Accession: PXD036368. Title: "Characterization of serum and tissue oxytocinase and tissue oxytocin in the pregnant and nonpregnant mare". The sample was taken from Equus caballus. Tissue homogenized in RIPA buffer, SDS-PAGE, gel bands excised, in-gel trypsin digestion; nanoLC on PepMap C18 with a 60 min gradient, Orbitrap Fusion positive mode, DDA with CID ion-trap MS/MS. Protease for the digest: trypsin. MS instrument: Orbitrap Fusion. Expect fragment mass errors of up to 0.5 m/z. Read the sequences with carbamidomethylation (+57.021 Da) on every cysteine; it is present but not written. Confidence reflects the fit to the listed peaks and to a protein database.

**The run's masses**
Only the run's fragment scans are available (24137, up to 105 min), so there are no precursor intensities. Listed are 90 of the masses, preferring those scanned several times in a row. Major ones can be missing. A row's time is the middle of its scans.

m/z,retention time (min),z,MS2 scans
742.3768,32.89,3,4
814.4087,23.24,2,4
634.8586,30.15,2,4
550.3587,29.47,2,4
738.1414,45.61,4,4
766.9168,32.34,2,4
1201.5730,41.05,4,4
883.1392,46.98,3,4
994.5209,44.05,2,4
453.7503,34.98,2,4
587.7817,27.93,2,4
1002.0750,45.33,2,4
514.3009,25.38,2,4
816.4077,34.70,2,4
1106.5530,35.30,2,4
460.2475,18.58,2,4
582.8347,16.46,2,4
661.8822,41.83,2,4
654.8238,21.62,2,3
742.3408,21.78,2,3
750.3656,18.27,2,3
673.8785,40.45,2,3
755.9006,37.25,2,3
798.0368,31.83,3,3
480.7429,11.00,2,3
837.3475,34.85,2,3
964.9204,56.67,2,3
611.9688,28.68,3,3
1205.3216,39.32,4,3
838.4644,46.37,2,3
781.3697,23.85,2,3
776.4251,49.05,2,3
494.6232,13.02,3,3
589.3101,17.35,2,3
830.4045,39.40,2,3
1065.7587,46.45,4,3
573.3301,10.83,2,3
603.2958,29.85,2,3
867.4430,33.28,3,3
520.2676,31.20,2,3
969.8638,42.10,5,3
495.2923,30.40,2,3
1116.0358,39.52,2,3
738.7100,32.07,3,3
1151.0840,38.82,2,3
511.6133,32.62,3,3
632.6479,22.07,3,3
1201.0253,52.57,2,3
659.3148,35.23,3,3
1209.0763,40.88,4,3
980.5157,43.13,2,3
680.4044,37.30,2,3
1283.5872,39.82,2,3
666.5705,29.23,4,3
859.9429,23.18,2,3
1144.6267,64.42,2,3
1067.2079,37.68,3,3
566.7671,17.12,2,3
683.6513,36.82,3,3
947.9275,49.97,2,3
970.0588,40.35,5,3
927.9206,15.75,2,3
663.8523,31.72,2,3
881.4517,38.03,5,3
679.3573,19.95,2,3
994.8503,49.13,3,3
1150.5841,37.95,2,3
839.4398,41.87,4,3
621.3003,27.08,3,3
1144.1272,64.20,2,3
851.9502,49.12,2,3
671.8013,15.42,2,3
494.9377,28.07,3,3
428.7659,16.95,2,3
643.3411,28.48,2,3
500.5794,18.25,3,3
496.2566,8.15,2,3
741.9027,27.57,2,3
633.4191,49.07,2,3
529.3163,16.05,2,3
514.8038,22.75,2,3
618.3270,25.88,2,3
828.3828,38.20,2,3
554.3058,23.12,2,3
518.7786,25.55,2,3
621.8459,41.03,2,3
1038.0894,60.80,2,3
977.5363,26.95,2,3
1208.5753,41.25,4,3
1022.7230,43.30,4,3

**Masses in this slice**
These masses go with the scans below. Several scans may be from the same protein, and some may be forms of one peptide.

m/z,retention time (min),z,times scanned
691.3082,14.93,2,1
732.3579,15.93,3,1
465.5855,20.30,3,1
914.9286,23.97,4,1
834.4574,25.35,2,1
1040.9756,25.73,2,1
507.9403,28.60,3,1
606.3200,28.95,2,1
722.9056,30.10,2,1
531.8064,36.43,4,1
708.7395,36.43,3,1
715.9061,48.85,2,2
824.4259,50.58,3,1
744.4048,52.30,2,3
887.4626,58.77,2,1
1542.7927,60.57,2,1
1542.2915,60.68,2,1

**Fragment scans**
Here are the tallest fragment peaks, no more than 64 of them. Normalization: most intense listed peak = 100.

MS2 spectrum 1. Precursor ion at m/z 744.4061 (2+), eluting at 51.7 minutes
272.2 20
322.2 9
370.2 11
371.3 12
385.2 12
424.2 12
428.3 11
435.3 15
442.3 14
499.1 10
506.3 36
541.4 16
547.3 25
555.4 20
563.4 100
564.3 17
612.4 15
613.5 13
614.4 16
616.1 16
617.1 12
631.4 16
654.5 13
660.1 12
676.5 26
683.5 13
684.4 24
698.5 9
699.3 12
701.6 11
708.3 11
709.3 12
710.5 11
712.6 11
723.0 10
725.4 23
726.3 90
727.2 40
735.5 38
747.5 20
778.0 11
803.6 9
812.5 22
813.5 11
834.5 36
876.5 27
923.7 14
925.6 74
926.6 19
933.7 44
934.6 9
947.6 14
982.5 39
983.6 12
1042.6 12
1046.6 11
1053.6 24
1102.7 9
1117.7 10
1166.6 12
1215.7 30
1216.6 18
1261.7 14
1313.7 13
Peptide matches:
  AWIGLAEALGALM[+15.9949]R (confident)
From: D-3-phosphoglycerate dehydrogenase (PHGDH, F7A9G6)
Marked peaks: 322.2 = y2+, 435.3 = y3+, 506.3 = y4+, 563.4 = y5+, 676.5 = y6+, 747.5 = y7+, 876.5 = y8+, 947.6 = y9+, 1117.7 = y11+, 616.1 = y12++, 371.3 = b3+, 428.3 = b4+, 541.4 = b5+, 612.4 = b6+, 812.5 = b8+, 925.6 = b9+, 982.5 = b10+, 1053.6 = b11+, 1166.6 = b12+, 1313.7 = b13+, 735.5 = parent-H2O++, 564.3 = y5+ isotope, 813.5 = b8+ isotope, 926.6 = b9+ isotope, 983.6 = b10+ isotope

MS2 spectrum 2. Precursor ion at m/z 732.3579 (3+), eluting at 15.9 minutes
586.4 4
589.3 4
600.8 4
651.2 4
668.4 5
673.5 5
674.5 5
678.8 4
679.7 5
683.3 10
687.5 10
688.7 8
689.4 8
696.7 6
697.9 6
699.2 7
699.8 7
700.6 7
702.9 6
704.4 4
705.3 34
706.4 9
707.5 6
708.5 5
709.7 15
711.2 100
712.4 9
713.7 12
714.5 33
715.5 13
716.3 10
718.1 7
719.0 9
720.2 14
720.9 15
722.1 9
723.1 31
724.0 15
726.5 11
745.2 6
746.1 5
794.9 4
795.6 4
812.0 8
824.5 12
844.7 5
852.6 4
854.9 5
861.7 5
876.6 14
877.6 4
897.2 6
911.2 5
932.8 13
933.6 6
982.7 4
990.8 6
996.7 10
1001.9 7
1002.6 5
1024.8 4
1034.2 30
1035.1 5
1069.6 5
Peptide matches:
  KSDIYVCM[+15.9949]ISSAHNVAAQGK (confident)
From: Rab GDP dissociation inhibitor (GDI2, A0A9L0TG45)
Marked peaks: 687.5 = y7+, 824.5 = y8+, 982.7 = y10+, 1069.6 = y11+, 876.6 = y16++, 1034.2 = y19++, 996.7 = b18++, 689.4 = b6-NH3+, 726.5 = parent-H2O+++

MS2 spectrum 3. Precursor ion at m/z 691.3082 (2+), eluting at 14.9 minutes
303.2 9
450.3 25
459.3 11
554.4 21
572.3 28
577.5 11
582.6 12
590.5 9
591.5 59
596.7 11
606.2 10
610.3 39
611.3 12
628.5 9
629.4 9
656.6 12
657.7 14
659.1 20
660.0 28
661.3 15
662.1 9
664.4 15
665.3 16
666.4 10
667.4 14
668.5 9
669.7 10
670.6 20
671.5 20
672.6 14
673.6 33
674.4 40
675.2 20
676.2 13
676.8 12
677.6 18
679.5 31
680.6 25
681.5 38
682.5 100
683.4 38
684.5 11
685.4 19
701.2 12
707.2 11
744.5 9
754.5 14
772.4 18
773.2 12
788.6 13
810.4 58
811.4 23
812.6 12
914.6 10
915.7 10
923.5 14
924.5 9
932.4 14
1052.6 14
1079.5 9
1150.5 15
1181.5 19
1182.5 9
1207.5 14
Peptide matches:
  TVEEIEACM[+15.9949]AGR (confident)
From: Xaa-Pro dipeptidase (PEPD, F6Y2V7)
Marked peaks: 303.2 = y3+, 450.3 = y4+, 610.3 = y5+, 681.5 = y6+, 810.4 = y7+, 923.5 = y8+, 1052.6 = y9+, 1181.5 = y10+, 591.5 = y10++, 459.3 = b4+, 572.3 = b5+, 772.4 = b7+, 932.4 = b8+, 1079.5 = b9+, 1150.5 = b10+, 1207.5 = b11+, 554.4 = b5-H2O+, 754.5 = b7-H2O+, 682.5 = parent-H2O++, 611.3 = y5+ isotope, 811.4 = y7+ isotope, 924.5 = y8+ isotope, 1182.5 = y10+ isotope

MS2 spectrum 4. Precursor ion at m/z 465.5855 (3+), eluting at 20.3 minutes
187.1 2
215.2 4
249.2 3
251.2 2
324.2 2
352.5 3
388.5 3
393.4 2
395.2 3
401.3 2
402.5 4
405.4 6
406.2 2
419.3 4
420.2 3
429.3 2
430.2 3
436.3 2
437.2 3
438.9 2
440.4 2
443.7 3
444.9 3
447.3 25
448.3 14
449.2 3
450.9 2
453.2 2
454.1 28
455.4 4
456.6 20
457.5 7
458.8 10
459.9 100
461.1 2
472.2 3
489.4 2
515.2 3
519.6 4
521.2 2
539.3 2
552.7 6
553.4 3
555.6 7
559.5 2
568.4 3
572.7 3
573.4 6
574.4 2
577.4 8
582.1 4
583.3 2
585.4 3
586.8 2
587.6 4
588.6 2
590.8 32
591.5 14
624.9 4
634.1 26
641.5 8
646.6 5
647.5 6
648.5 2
Peptide matches:
  KLDDLYGTWRK (confident)
From: Large ribosomal subunit protein uL4 (RPL4, F6VX41)
Marked peaks: 489.4 = y3+, 647.5 = y5+, 577.4 = y9++, 634.1 = y10++, 585.4 = b5+, 454.1 = b4-H2O+ or b8++, 459.9 = parent-H2O+++, 648.5 = y5+ isotope

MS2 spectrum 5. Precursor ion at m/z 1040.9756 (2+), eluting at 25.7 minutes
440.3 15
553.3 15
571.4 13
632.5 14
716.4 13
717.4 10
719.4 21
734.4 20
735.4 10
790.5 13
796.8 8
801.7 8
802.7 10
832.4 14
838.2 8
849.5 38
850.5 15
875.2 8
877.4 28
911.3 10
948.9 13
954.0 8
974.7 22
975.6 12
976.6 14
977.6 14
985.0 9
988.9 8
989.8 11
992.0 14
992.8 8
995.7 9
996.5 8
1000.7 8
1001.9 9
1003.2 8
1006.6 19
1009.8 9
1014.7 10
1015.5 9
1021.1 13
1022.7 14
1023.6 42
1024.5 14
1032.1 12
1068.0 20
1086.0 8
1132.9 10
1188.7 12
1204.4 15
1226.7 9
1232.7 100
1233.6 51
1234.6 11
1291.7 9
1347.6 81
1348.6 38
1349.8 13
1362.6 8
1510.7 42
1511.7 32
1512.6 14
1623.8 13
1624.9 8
Peptide matches:
  ETNLLYDPEESASSNQQR (confident)
From: Aminopeptidase (ENPEP, F6XRR6)
Marked peaks: 632.5 = y5+, 719.4 = y6+, 790.5 = y7+, 877.4 = y8+, 1006.6 = y9+, 1232.7 = y11+, 1347.6 = y12+, 1510.7 = y13+, 1623.8 = y14+, 976.6 = y17++, 571.4 = b5+, 734.4 = b6+, 849.5 = b7+, 1291.7 = b11+, 1362.6 = b12+, 954.0 = b17++, 440.3 = b4-H2O+, 553.3 = b5-H2O+, 716.4 = b6-H2O+, 832.4 = b7-NH3+, 1032.1 = parent-H2O++, 735.4 = b6+ isotope, 850.5 = b7+ isotope, 1233.6 = y11+ isotope, 1348.6 = y12+ isotope, 1511.7 = y13+ isotope, 1624.9 = y14+ isotope

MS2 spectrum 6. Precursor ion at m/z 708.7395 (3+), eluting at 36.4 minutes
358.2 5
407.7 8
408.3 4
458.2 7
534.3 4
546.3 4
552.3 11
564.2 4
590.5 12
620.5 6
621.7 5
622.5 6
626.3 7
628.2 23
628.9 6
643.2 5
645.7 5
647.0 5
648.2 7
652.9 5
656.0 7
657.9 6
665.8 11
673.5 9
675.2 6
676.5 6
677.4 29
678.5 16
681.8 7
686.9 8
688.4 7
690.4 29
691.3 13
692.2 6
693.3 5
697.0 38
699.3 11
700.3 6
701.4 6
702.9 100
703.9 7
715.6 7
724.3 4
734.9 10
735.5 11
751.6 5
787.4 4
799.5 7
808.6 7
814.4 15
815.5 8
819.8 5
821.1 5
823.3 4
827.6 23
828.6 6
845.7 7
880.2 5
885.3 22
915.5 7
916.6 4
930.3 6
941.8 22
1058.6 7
Peptide matches:
  ELIDGKLILTLTHGSAVSTR (confident)
From: Heart-type fatty acid-binding protein (FABP3, Q9XSI5)
Marked peaks: 620.5 = y6+, 677.4 = y7+, 814.4 = y8+, 915.5 = y9+, 734.9 = y14++, 827.6 = y16++, 552.3 = y16+++, 885.3 = y17++, 590.5 = y17+++, 941.8 = y18++, 628.2 = y18+++, 665.8 = y19+++, 656.0 = b12++, 702.9 = parent-H2O+++, 815.5 = y8+ isotope, 916.6 = y9+ isotope

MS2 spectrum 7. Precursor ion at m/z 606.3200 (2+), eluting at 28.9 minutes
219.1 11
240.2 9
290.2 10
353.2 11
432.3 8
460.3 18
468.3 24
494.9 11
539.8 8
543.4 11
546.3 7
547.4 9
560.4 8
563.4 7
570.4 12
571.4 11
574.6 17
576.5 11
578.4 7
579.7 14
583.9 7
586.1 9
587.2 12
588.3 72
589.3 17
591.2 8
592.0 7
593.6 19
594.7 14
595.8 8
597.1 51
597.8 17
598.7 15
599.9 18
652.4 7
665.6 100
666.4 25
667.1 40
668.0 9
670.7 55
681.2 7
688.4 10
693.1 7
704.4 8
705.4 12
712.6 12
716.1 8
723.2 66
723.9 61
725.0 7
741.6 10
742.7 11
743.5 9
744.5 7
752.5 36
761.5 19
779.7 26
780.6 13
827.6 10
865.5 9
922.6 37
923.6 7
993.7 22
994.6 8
Peptide matches:
  M[+15.9949]AAGISLELYK (confident)
From: Carboxypeptidase (SCPEP1, F7ACF3)
Marked peaks: 665.6 = y5+, 752.5 = y6+, 865.5 = y7+, 922.6 = y8+, 993.7 = y9+, 219.1 = b2+, 290.2 = b3+, 460.3 = b5+, 547.4 = b6+, 432.3 = a5+, 761.5 = a8+, 597.1 = parent-H2O++, 666.4 = y5+ isotope, 923.6 = y8+ isotope, 994.6 = y9+ isotope

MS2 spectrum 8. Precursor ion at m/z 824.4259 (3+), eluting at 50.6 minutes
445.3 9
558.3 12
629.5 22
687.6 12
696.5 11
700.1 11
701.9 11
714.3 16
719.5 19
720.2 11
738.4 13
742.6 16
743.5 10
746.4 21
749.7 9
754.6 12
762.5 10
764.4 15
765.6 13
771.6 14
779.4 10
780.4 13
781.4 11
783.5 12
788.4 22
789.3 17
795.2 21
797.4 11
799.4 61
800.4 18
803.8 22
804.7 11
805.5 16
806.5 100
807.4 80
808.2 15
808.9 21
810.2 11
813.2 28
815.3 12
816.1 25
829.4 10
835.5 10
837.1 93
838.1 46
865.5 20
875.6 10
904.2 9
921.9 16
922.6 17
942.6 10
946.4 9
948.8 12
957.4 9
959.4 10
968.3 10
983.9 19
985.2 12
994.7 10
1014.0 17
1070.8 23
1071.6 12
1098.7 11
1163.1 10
Peptide matches:
  AEHSFAGVPCGIM[+15.9949]DQLIALLGQK (probable)
  AEHSFAGVP[+15.9949]CGIMDQLIALLGQK (unlikely)
From: Galactokinase 1 (GALK1, F7DHW2)
Marked peaks for the first candidate: 445.3 = y4+, 558.3 = y5+, 629.5 = y6+, 742.6 = y7+, 1098.7 = y10+, 788.4 = y14++, 837.1 = y15++, 799.4 = b8+, 687.6 = b13++, 808.9 = b15++, 865.5 = b16++, 921.9 = b17++, 957.4 = b18++, 1014.0 = b19++, 1070.8 = b20++, 1163.1 = b22++, 743.5 = y7+ isotope, 800.4 = b8+ isotope

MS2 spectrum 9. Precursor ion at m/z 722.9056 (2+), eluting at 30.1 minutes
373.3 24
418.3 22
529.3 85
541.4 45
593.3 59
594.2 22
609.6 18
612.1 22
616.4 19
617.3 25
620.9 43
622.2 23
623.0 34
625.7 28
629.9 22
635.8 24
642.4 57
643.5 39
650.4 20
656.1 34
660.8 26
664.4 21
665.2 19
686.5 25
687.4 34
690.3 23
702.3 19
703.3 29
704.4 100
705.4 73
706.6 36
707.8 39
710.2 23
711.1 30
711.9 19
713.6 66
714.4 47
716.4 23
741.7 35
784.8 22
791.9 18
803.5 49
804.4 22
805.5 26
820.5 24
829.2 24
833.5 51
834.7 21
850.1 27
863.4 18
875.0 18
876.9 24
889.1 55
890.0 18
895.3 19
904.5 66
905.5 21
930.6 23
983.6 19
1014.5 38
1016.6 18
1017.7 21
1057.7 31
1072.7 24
Peptide matches:
  SIVQLYVTPAPEK (confident)
From: Proton-coupled folate transporter (SLC46A1, F6UGY6)
Marked peaks: 373.3 = y3+, 642.4 = y6+, 904.5 = y8+, 1017.7 = y9+, 623.0 = y11++, 704.4 = b6+, 803.5 = b7+, 1072.7 = b10+, 686.5 = b6-H2O+, 983.6 = b9-H2O+, 541.4 = y5+ or b5+, 804.4 = b7+ isotope, 905.5 = y8+ isotope

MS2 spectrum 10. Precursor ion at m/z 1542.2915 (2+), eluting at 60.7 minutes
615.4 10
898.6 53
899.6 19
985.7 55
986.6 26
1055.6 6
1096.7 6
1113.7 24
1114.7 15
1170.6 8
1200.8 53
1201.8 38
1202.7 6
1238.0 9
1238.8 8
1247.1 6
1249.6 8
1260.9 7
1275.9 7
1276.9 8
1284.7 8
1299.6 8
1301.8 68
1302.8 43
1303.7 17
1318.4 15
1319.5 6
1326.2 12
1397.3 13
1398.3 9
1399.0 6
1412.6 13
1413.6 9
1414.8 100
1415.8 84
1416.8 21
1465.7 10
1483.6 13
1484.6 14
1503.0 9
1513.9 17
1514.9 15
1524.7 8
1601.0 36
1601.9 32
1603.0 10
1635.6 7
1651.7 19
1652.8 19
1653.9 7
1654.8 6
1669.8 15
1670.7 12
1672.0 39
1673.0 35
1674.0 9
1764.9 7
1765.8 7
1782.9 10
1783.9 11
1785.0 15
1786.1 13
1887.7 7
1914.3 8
Peptide matches:
  YAVDDVQYTDEIASVLTSQSPSVLLTLR (confident)
From: Xaa-Pro dipeptidase (PEPD, F6Y2V7)
Marked peaks: 615.4 = y5+, 898.6 = y8+, 985.7 = y9+, 1113.7 = y10+, 1200.8 = y11+, 1301.8 = y12+, 1414.8 = y13+, 1513.9 = y14+, 1601.0 = y15+, 1672.0 = y16+, 1785.0 = y17+, 1914.3 = y18+, 1260.9 = y23++, 1318.4 = y24++, 1055.6 = b9+, 1170.6 = b10+, 1299.6 = b11+, 1412.6 = b12+, 1483.6 = b13+, 1669.8 = b15+, 1782.9 = b16+, 1096.7 = y10-NH3+, 1284.7 = y12-NH3+, 1465.7 = b13-H2O+, 1651.7 = b15-H2O+, 1764.9 = b16-H2O+, 899.6 = y8+ isotope, 986.6 = y9+ isotope, 1114.7 = y10+ isotope, 1201.8 = y11+ isotope, 1302.8 = y12+ isotope, 1413.6 = b12+ isotope, 1415.8 = y13+ isotope, 1484.6 = b13+ isotope, 1514.9 = y14+ isotope, 1601.9 = y15+ isotope, 1670.7 = b15+ isotope, 1673.0 = y16+ isotope, 1783.9 = b16+ isotope, 1786.1 = y17+ isotope

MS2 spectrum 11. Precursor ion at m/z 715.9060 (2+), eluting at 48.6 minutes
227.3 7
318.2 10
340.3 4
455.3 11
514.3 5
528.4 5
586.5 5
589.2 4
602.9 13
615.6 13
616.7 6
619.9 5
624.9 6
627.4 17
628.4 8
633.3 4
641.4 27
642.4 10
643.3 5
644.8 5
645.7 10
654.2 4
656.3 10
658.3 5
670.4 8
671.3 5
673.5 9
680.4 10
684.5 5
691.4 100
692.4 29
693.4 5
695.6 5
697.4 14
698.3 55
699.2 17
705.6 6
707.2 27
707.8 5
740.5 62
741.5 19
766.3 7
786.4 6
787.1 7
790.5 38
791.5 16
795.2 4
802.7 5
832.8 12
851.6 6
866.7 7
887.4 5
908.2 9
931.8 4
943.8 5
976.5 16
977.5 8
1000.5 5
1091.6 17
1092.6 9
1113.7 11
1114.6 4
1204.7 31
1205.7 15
Peptide matches: no reliable match

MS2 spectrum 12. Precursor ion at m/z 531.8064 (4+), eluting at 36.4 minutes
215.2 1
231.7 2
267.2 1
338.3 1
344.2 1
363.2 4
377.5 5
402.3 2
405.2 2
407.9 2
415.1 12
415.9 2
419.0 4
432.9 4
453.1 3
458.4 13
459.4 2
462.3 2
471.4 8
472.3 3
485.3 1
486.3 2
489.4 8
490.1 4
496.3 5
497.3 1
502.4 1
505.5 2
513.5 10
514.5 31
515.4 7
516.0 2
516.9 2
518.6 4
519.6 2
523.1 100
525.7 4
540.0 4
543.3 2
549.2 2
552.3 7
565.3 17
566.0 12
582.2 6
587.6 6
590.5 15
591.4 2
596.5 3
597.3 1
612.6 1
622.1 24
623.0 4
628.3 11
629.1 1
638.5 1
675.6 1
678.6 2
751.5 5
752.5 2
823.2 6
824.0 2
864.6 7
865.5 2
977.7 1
Peptide matches:
  ELIDGKLILTLTHGSAVSTR (confident)
From: Heart-type fatty acid-binding protein (FABP3, Q9XSI5)
Marked peaks: 363.2 = y3+, 458.4 = y9++, 514.5 = y10++, 565.3 = y11++, 622.1 = y12++, 415.1 = y12+++, 678.6 = y13++, 590.5 = y17+++, 471.4 = b4+, 751.5 = b7-H2O+, 864.6 = b8-H2O+, 628.3 = y18+++ or a6+, 472.3 = b4+ isotope, 752.5 = b7-H2O+ isotope

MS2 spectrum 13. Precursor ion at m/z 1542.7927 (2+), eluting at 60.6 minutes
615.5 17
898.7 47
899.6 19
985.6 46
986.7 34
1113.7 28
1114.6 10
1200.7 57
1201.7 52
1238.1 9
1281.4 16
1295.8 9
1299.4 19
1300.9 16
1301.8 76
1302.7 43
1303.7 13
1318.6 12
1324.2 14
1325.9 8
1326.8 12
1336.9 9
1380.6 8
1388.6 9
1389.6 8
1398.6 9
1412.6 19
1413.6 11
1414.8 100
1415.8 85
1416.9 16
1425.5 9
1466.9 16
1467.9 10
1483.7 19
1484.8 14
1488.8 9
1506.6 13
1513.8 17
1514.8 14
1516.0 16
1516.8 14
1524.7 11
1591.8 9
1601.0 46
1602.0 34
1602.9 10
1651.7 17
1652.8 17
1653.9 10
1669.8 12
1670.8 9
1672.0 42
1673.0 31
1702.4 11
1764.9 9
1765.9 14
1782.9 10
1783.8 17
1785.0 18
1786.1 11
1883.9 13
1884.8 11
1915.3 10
Peptide matches:
  YAVDDVQYTDEIASVLTSQSPSVLLTLR selected as M+1 (probable)
From: Xaa-Pro dipeptidase (PEPD, F6Y2V7)
Marked peaks: 615.5 = y5+, 898.7 = y8+, 985.6 = y9+, 1113.7 = y10+, 1200.7 = y11+, 1301.8 = y12+, 1414.8 = y13+, 1513.8 = y14+, 1601.0 = y15+, 1672.0 = y16+, 1425.5 = y26++, 1299.4 = b11+, 1412.6 = b12+, 1483.7 = b13+, 1669.8 = b15+, 1782.9 = b16+, 1883.9 = b17+, 1764.9 = b16-H2O+, 1765.9 = b16-NH3+, 899.6 = y8+ isotope, 986.7 = y9+ isotope, 1114.6 = y10+ isotope, 1201.7 = y11+ isotope, 1302.7 = y12+ isotope, 1413.6 = b12+ isotope, 1415.8 = y13+ isotope, 1484.8 = b13+ isotope, 1514.8 = y14+ isotope, 1602.0 = y15+ isotope, 1670.8 = b15+ isotope, 1673.0 = y16+ isotope, 1884.8 = b17+ isotope

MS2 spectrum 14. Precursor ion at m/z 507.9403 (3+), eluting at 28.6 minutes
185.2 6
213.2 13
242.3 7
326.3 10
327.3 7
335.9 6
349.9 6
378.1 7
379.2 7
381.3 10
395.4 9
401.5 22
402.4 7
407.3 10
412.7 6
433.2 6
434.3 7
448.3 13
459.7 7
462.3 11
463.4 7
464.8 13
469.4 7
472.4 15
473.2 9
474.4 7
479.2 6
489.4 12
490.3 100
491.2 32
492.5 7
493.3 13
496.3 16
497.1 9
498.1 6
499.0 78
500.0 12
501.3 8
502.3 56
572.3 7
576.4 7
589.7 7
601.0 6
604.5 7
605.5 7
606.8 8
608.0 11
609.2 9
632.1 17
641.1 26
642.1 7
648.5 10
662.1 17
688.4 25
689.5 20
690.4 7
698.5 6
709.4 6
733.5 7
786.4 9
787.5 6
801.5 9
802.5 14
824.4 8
Peptide matches:
  IKPVFIDDTNFGR (confident)
From: Calcium voltage-gated channel auxiliary subunit alpha2delta 1 (CACNA2D1, A0A3Q2H0H3)
Marked peaks: 379.2 = y3+, 493.3 = y4+, 709.4 = y6+, 824.4 = y7+, 412.7 = y7++, 469.4 = y8++, 641.1 = y11++, 242.3 = b2+, 698.5 = b6+, 349.9 = b6++, 407.3 = b7++, 464.8 = b8++, 572.3 = b10++, 502.3 = parent-H2O+++

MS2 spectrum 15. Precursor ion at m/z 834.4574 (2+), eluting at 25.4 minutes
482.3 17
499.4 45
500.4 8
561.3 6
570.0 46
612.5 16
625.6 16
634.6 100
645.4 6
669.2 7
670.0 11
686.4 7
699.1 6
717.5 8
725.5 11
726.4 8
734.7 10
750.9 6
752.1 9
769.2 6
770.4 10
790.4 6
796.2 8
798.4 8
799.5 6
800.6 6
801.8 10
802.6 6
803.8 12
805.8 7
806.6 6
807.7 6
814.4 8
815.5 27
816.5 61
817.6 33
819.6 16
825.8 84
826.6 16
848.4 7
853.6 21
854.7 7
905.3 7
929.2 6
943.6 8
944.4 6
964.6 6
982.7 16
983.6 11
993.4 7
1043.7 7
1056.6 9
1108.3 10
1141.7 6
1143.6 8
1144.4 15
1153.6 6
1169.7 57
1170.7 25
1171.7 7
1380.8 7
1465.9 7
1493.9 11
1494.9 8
Peptide matches:
  LSAEEREQLLPNLR (confident)
From: Pterin-4-alpha-carbinolamine dehydratase (PCBD1, A0A9L0SNJ1)
Marked peaks: 499.4 = y4+, 612.5 = y5+, 725.5 = y6+, 853.6 = y7+, 982.7 = y8+, 570.0 = y9++, 634.6 = y10++, 699.1 = y11++, 734.7 = y12++, 686.4 = b6+, 815.5 = b7+, 943.6 = b8+, 1056.6 = b9+, 1169.7 = b10+, 1380.8 = b12+, 1493.9 = b13+, 482.3 = y4-NH3+, 964.6 = y8-H2O+, 798.4 = b7-NH3+, 1141.7 = a10+, 1465.9 = a13+, 625.6 = y10-H2O++ or b11-NH3++, 825.8 = parent-H2O++, 500.4 = y4+ isotope, 854.7 = y7+ isotope, 983.6 = y8+ isotope, 1170.7 = b10+ isotope, 1494.9 = b13+ isotope

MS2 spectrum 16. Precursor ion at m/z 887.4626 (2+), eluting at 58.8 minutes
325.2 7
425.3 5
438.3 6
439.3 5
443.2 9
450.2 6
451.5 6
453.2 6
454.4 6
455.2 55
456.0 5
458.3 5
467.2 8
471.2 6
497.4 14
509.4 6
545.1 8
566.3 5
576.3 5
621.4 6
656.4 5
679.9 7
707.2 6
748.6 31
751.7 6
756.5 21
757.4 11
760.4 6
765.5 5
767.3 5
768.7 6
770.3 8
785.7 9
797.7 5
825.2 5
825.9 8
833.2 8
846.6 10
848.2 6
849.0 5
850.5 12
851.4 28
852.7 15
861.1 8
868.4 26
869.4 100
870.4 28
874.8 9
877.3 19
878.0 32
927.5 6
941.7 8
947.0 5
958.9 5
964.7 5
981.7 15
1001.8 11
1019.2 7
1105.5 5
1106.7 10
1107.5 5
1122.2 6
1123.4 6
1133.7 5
Peptide matches: no peptide assigned

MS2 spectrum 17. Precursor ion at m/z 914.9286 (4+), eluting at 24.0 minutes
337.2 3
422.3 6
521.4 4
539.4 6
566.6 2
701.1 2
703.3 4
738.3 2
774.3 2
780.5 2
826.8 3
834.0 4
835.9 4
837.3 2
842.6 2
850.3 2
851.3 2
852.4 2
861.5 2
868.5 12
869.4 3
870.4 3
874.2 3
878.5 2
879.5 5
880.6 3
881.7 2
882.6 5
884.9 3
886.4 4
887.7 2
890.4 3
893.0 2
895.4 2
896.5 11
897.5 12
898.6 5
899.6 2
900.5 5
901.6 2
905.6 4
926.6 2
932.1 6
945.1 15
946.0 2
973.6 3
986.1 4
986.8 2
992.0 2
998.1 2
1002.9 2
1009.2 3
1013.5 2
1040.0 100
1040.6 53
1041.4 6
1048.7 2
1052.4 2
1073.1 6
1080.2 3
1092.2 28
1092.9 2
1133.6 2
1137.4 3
Peptide matches: no reliable match

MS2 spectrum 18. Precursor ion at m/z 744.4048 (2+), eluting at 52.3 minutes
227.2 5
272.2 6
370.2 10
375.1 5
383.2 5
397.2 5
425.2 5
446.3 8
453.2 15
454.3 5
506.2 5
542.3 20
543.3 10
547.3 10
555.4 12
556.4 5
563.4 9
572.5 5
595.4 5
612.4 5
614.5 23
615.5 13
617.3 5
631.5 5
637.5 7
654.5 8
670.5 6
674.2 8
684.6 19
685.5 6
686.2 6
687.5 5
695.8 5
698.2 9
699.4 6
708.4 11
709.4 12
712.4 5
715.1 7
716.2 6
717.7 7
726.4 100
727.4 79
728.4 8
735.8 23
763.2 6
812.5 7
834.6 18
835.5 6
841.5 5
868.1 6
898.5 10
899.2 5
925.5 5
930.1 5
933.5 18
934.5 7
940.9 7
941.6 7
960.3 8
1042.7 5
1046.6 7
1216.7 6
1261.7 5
The same precursor as scan 1. Shared peaks include scan 1's b6+, b8+, b9+, y4+ and y5+.
Peptide matches:
  AWIGLAEALGALM[+15.9949]R (likely)
From: D-3-phosphoglycerate dehydrogenase (PHGDH, F7A9G6), if the peptide is right
Marked peaks: 506.2 = y4+, 563.4 = y5+, 612.4 = b6+, 812.5 = b8+, 925.5 = b9+, 1042.7 = y10-H2O+

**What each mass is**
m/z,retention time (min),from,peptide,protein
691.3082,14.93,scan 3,TVEEIEACM[+15.9949]AGR,PEPD
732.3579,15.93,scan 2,KSDIYVCM[+15.9949]ISSAHNVAAQGK,GDI2
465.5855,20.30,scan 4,KLDDLYGTWRK,RPL4
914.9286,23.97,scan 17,no label,-
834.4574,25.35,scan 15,LSAEEREQLLPNLR,PCBD1
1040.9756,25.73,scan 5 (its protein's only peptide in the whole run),ETNLLYDPEESASSNQQR,ENPEP (rests on one peptide)
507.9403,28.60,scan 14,IKPVFIDDTNFGR,CACNA2D1
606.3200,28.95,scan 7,M[+15.9949]AAGISLELYK,SCPEP1
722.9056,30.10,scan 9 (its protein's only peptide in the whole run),SIVQLYVTPAPEK,SLC46A1 (rests on one peptide)
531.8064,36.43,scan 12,ELIDGKLILTLTHGSAVSTR,FABP3
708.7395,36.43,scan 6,ELIDGKLILTLTHGSAVSTR,FABP3
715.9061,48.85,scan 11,no label,-
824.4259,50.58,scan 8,AEHSFAGVPCGIM[+15.9949]DQLIALLGQK (site uncertain),GALK1
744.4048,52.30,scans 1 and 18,AWIGLAEALGALM[+15.9949]R,PHGDH
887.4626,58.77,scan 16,no label,-
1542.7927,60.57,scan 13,YAVDDVQYTDEIASVLTSQSPSVLLTLR selected as M+1,PEPD
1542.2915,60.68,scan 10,YAVDDVQYTDEIASVLTSQSPSVLLTLR,PEPD

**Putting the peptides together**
- Scans 3, 10 and 13: 2 peptides of Xaa-Pro dipeptidase (PEPD, F6Y2V7). These scans cover residues 121-148 and 430-441 of its 452 residues.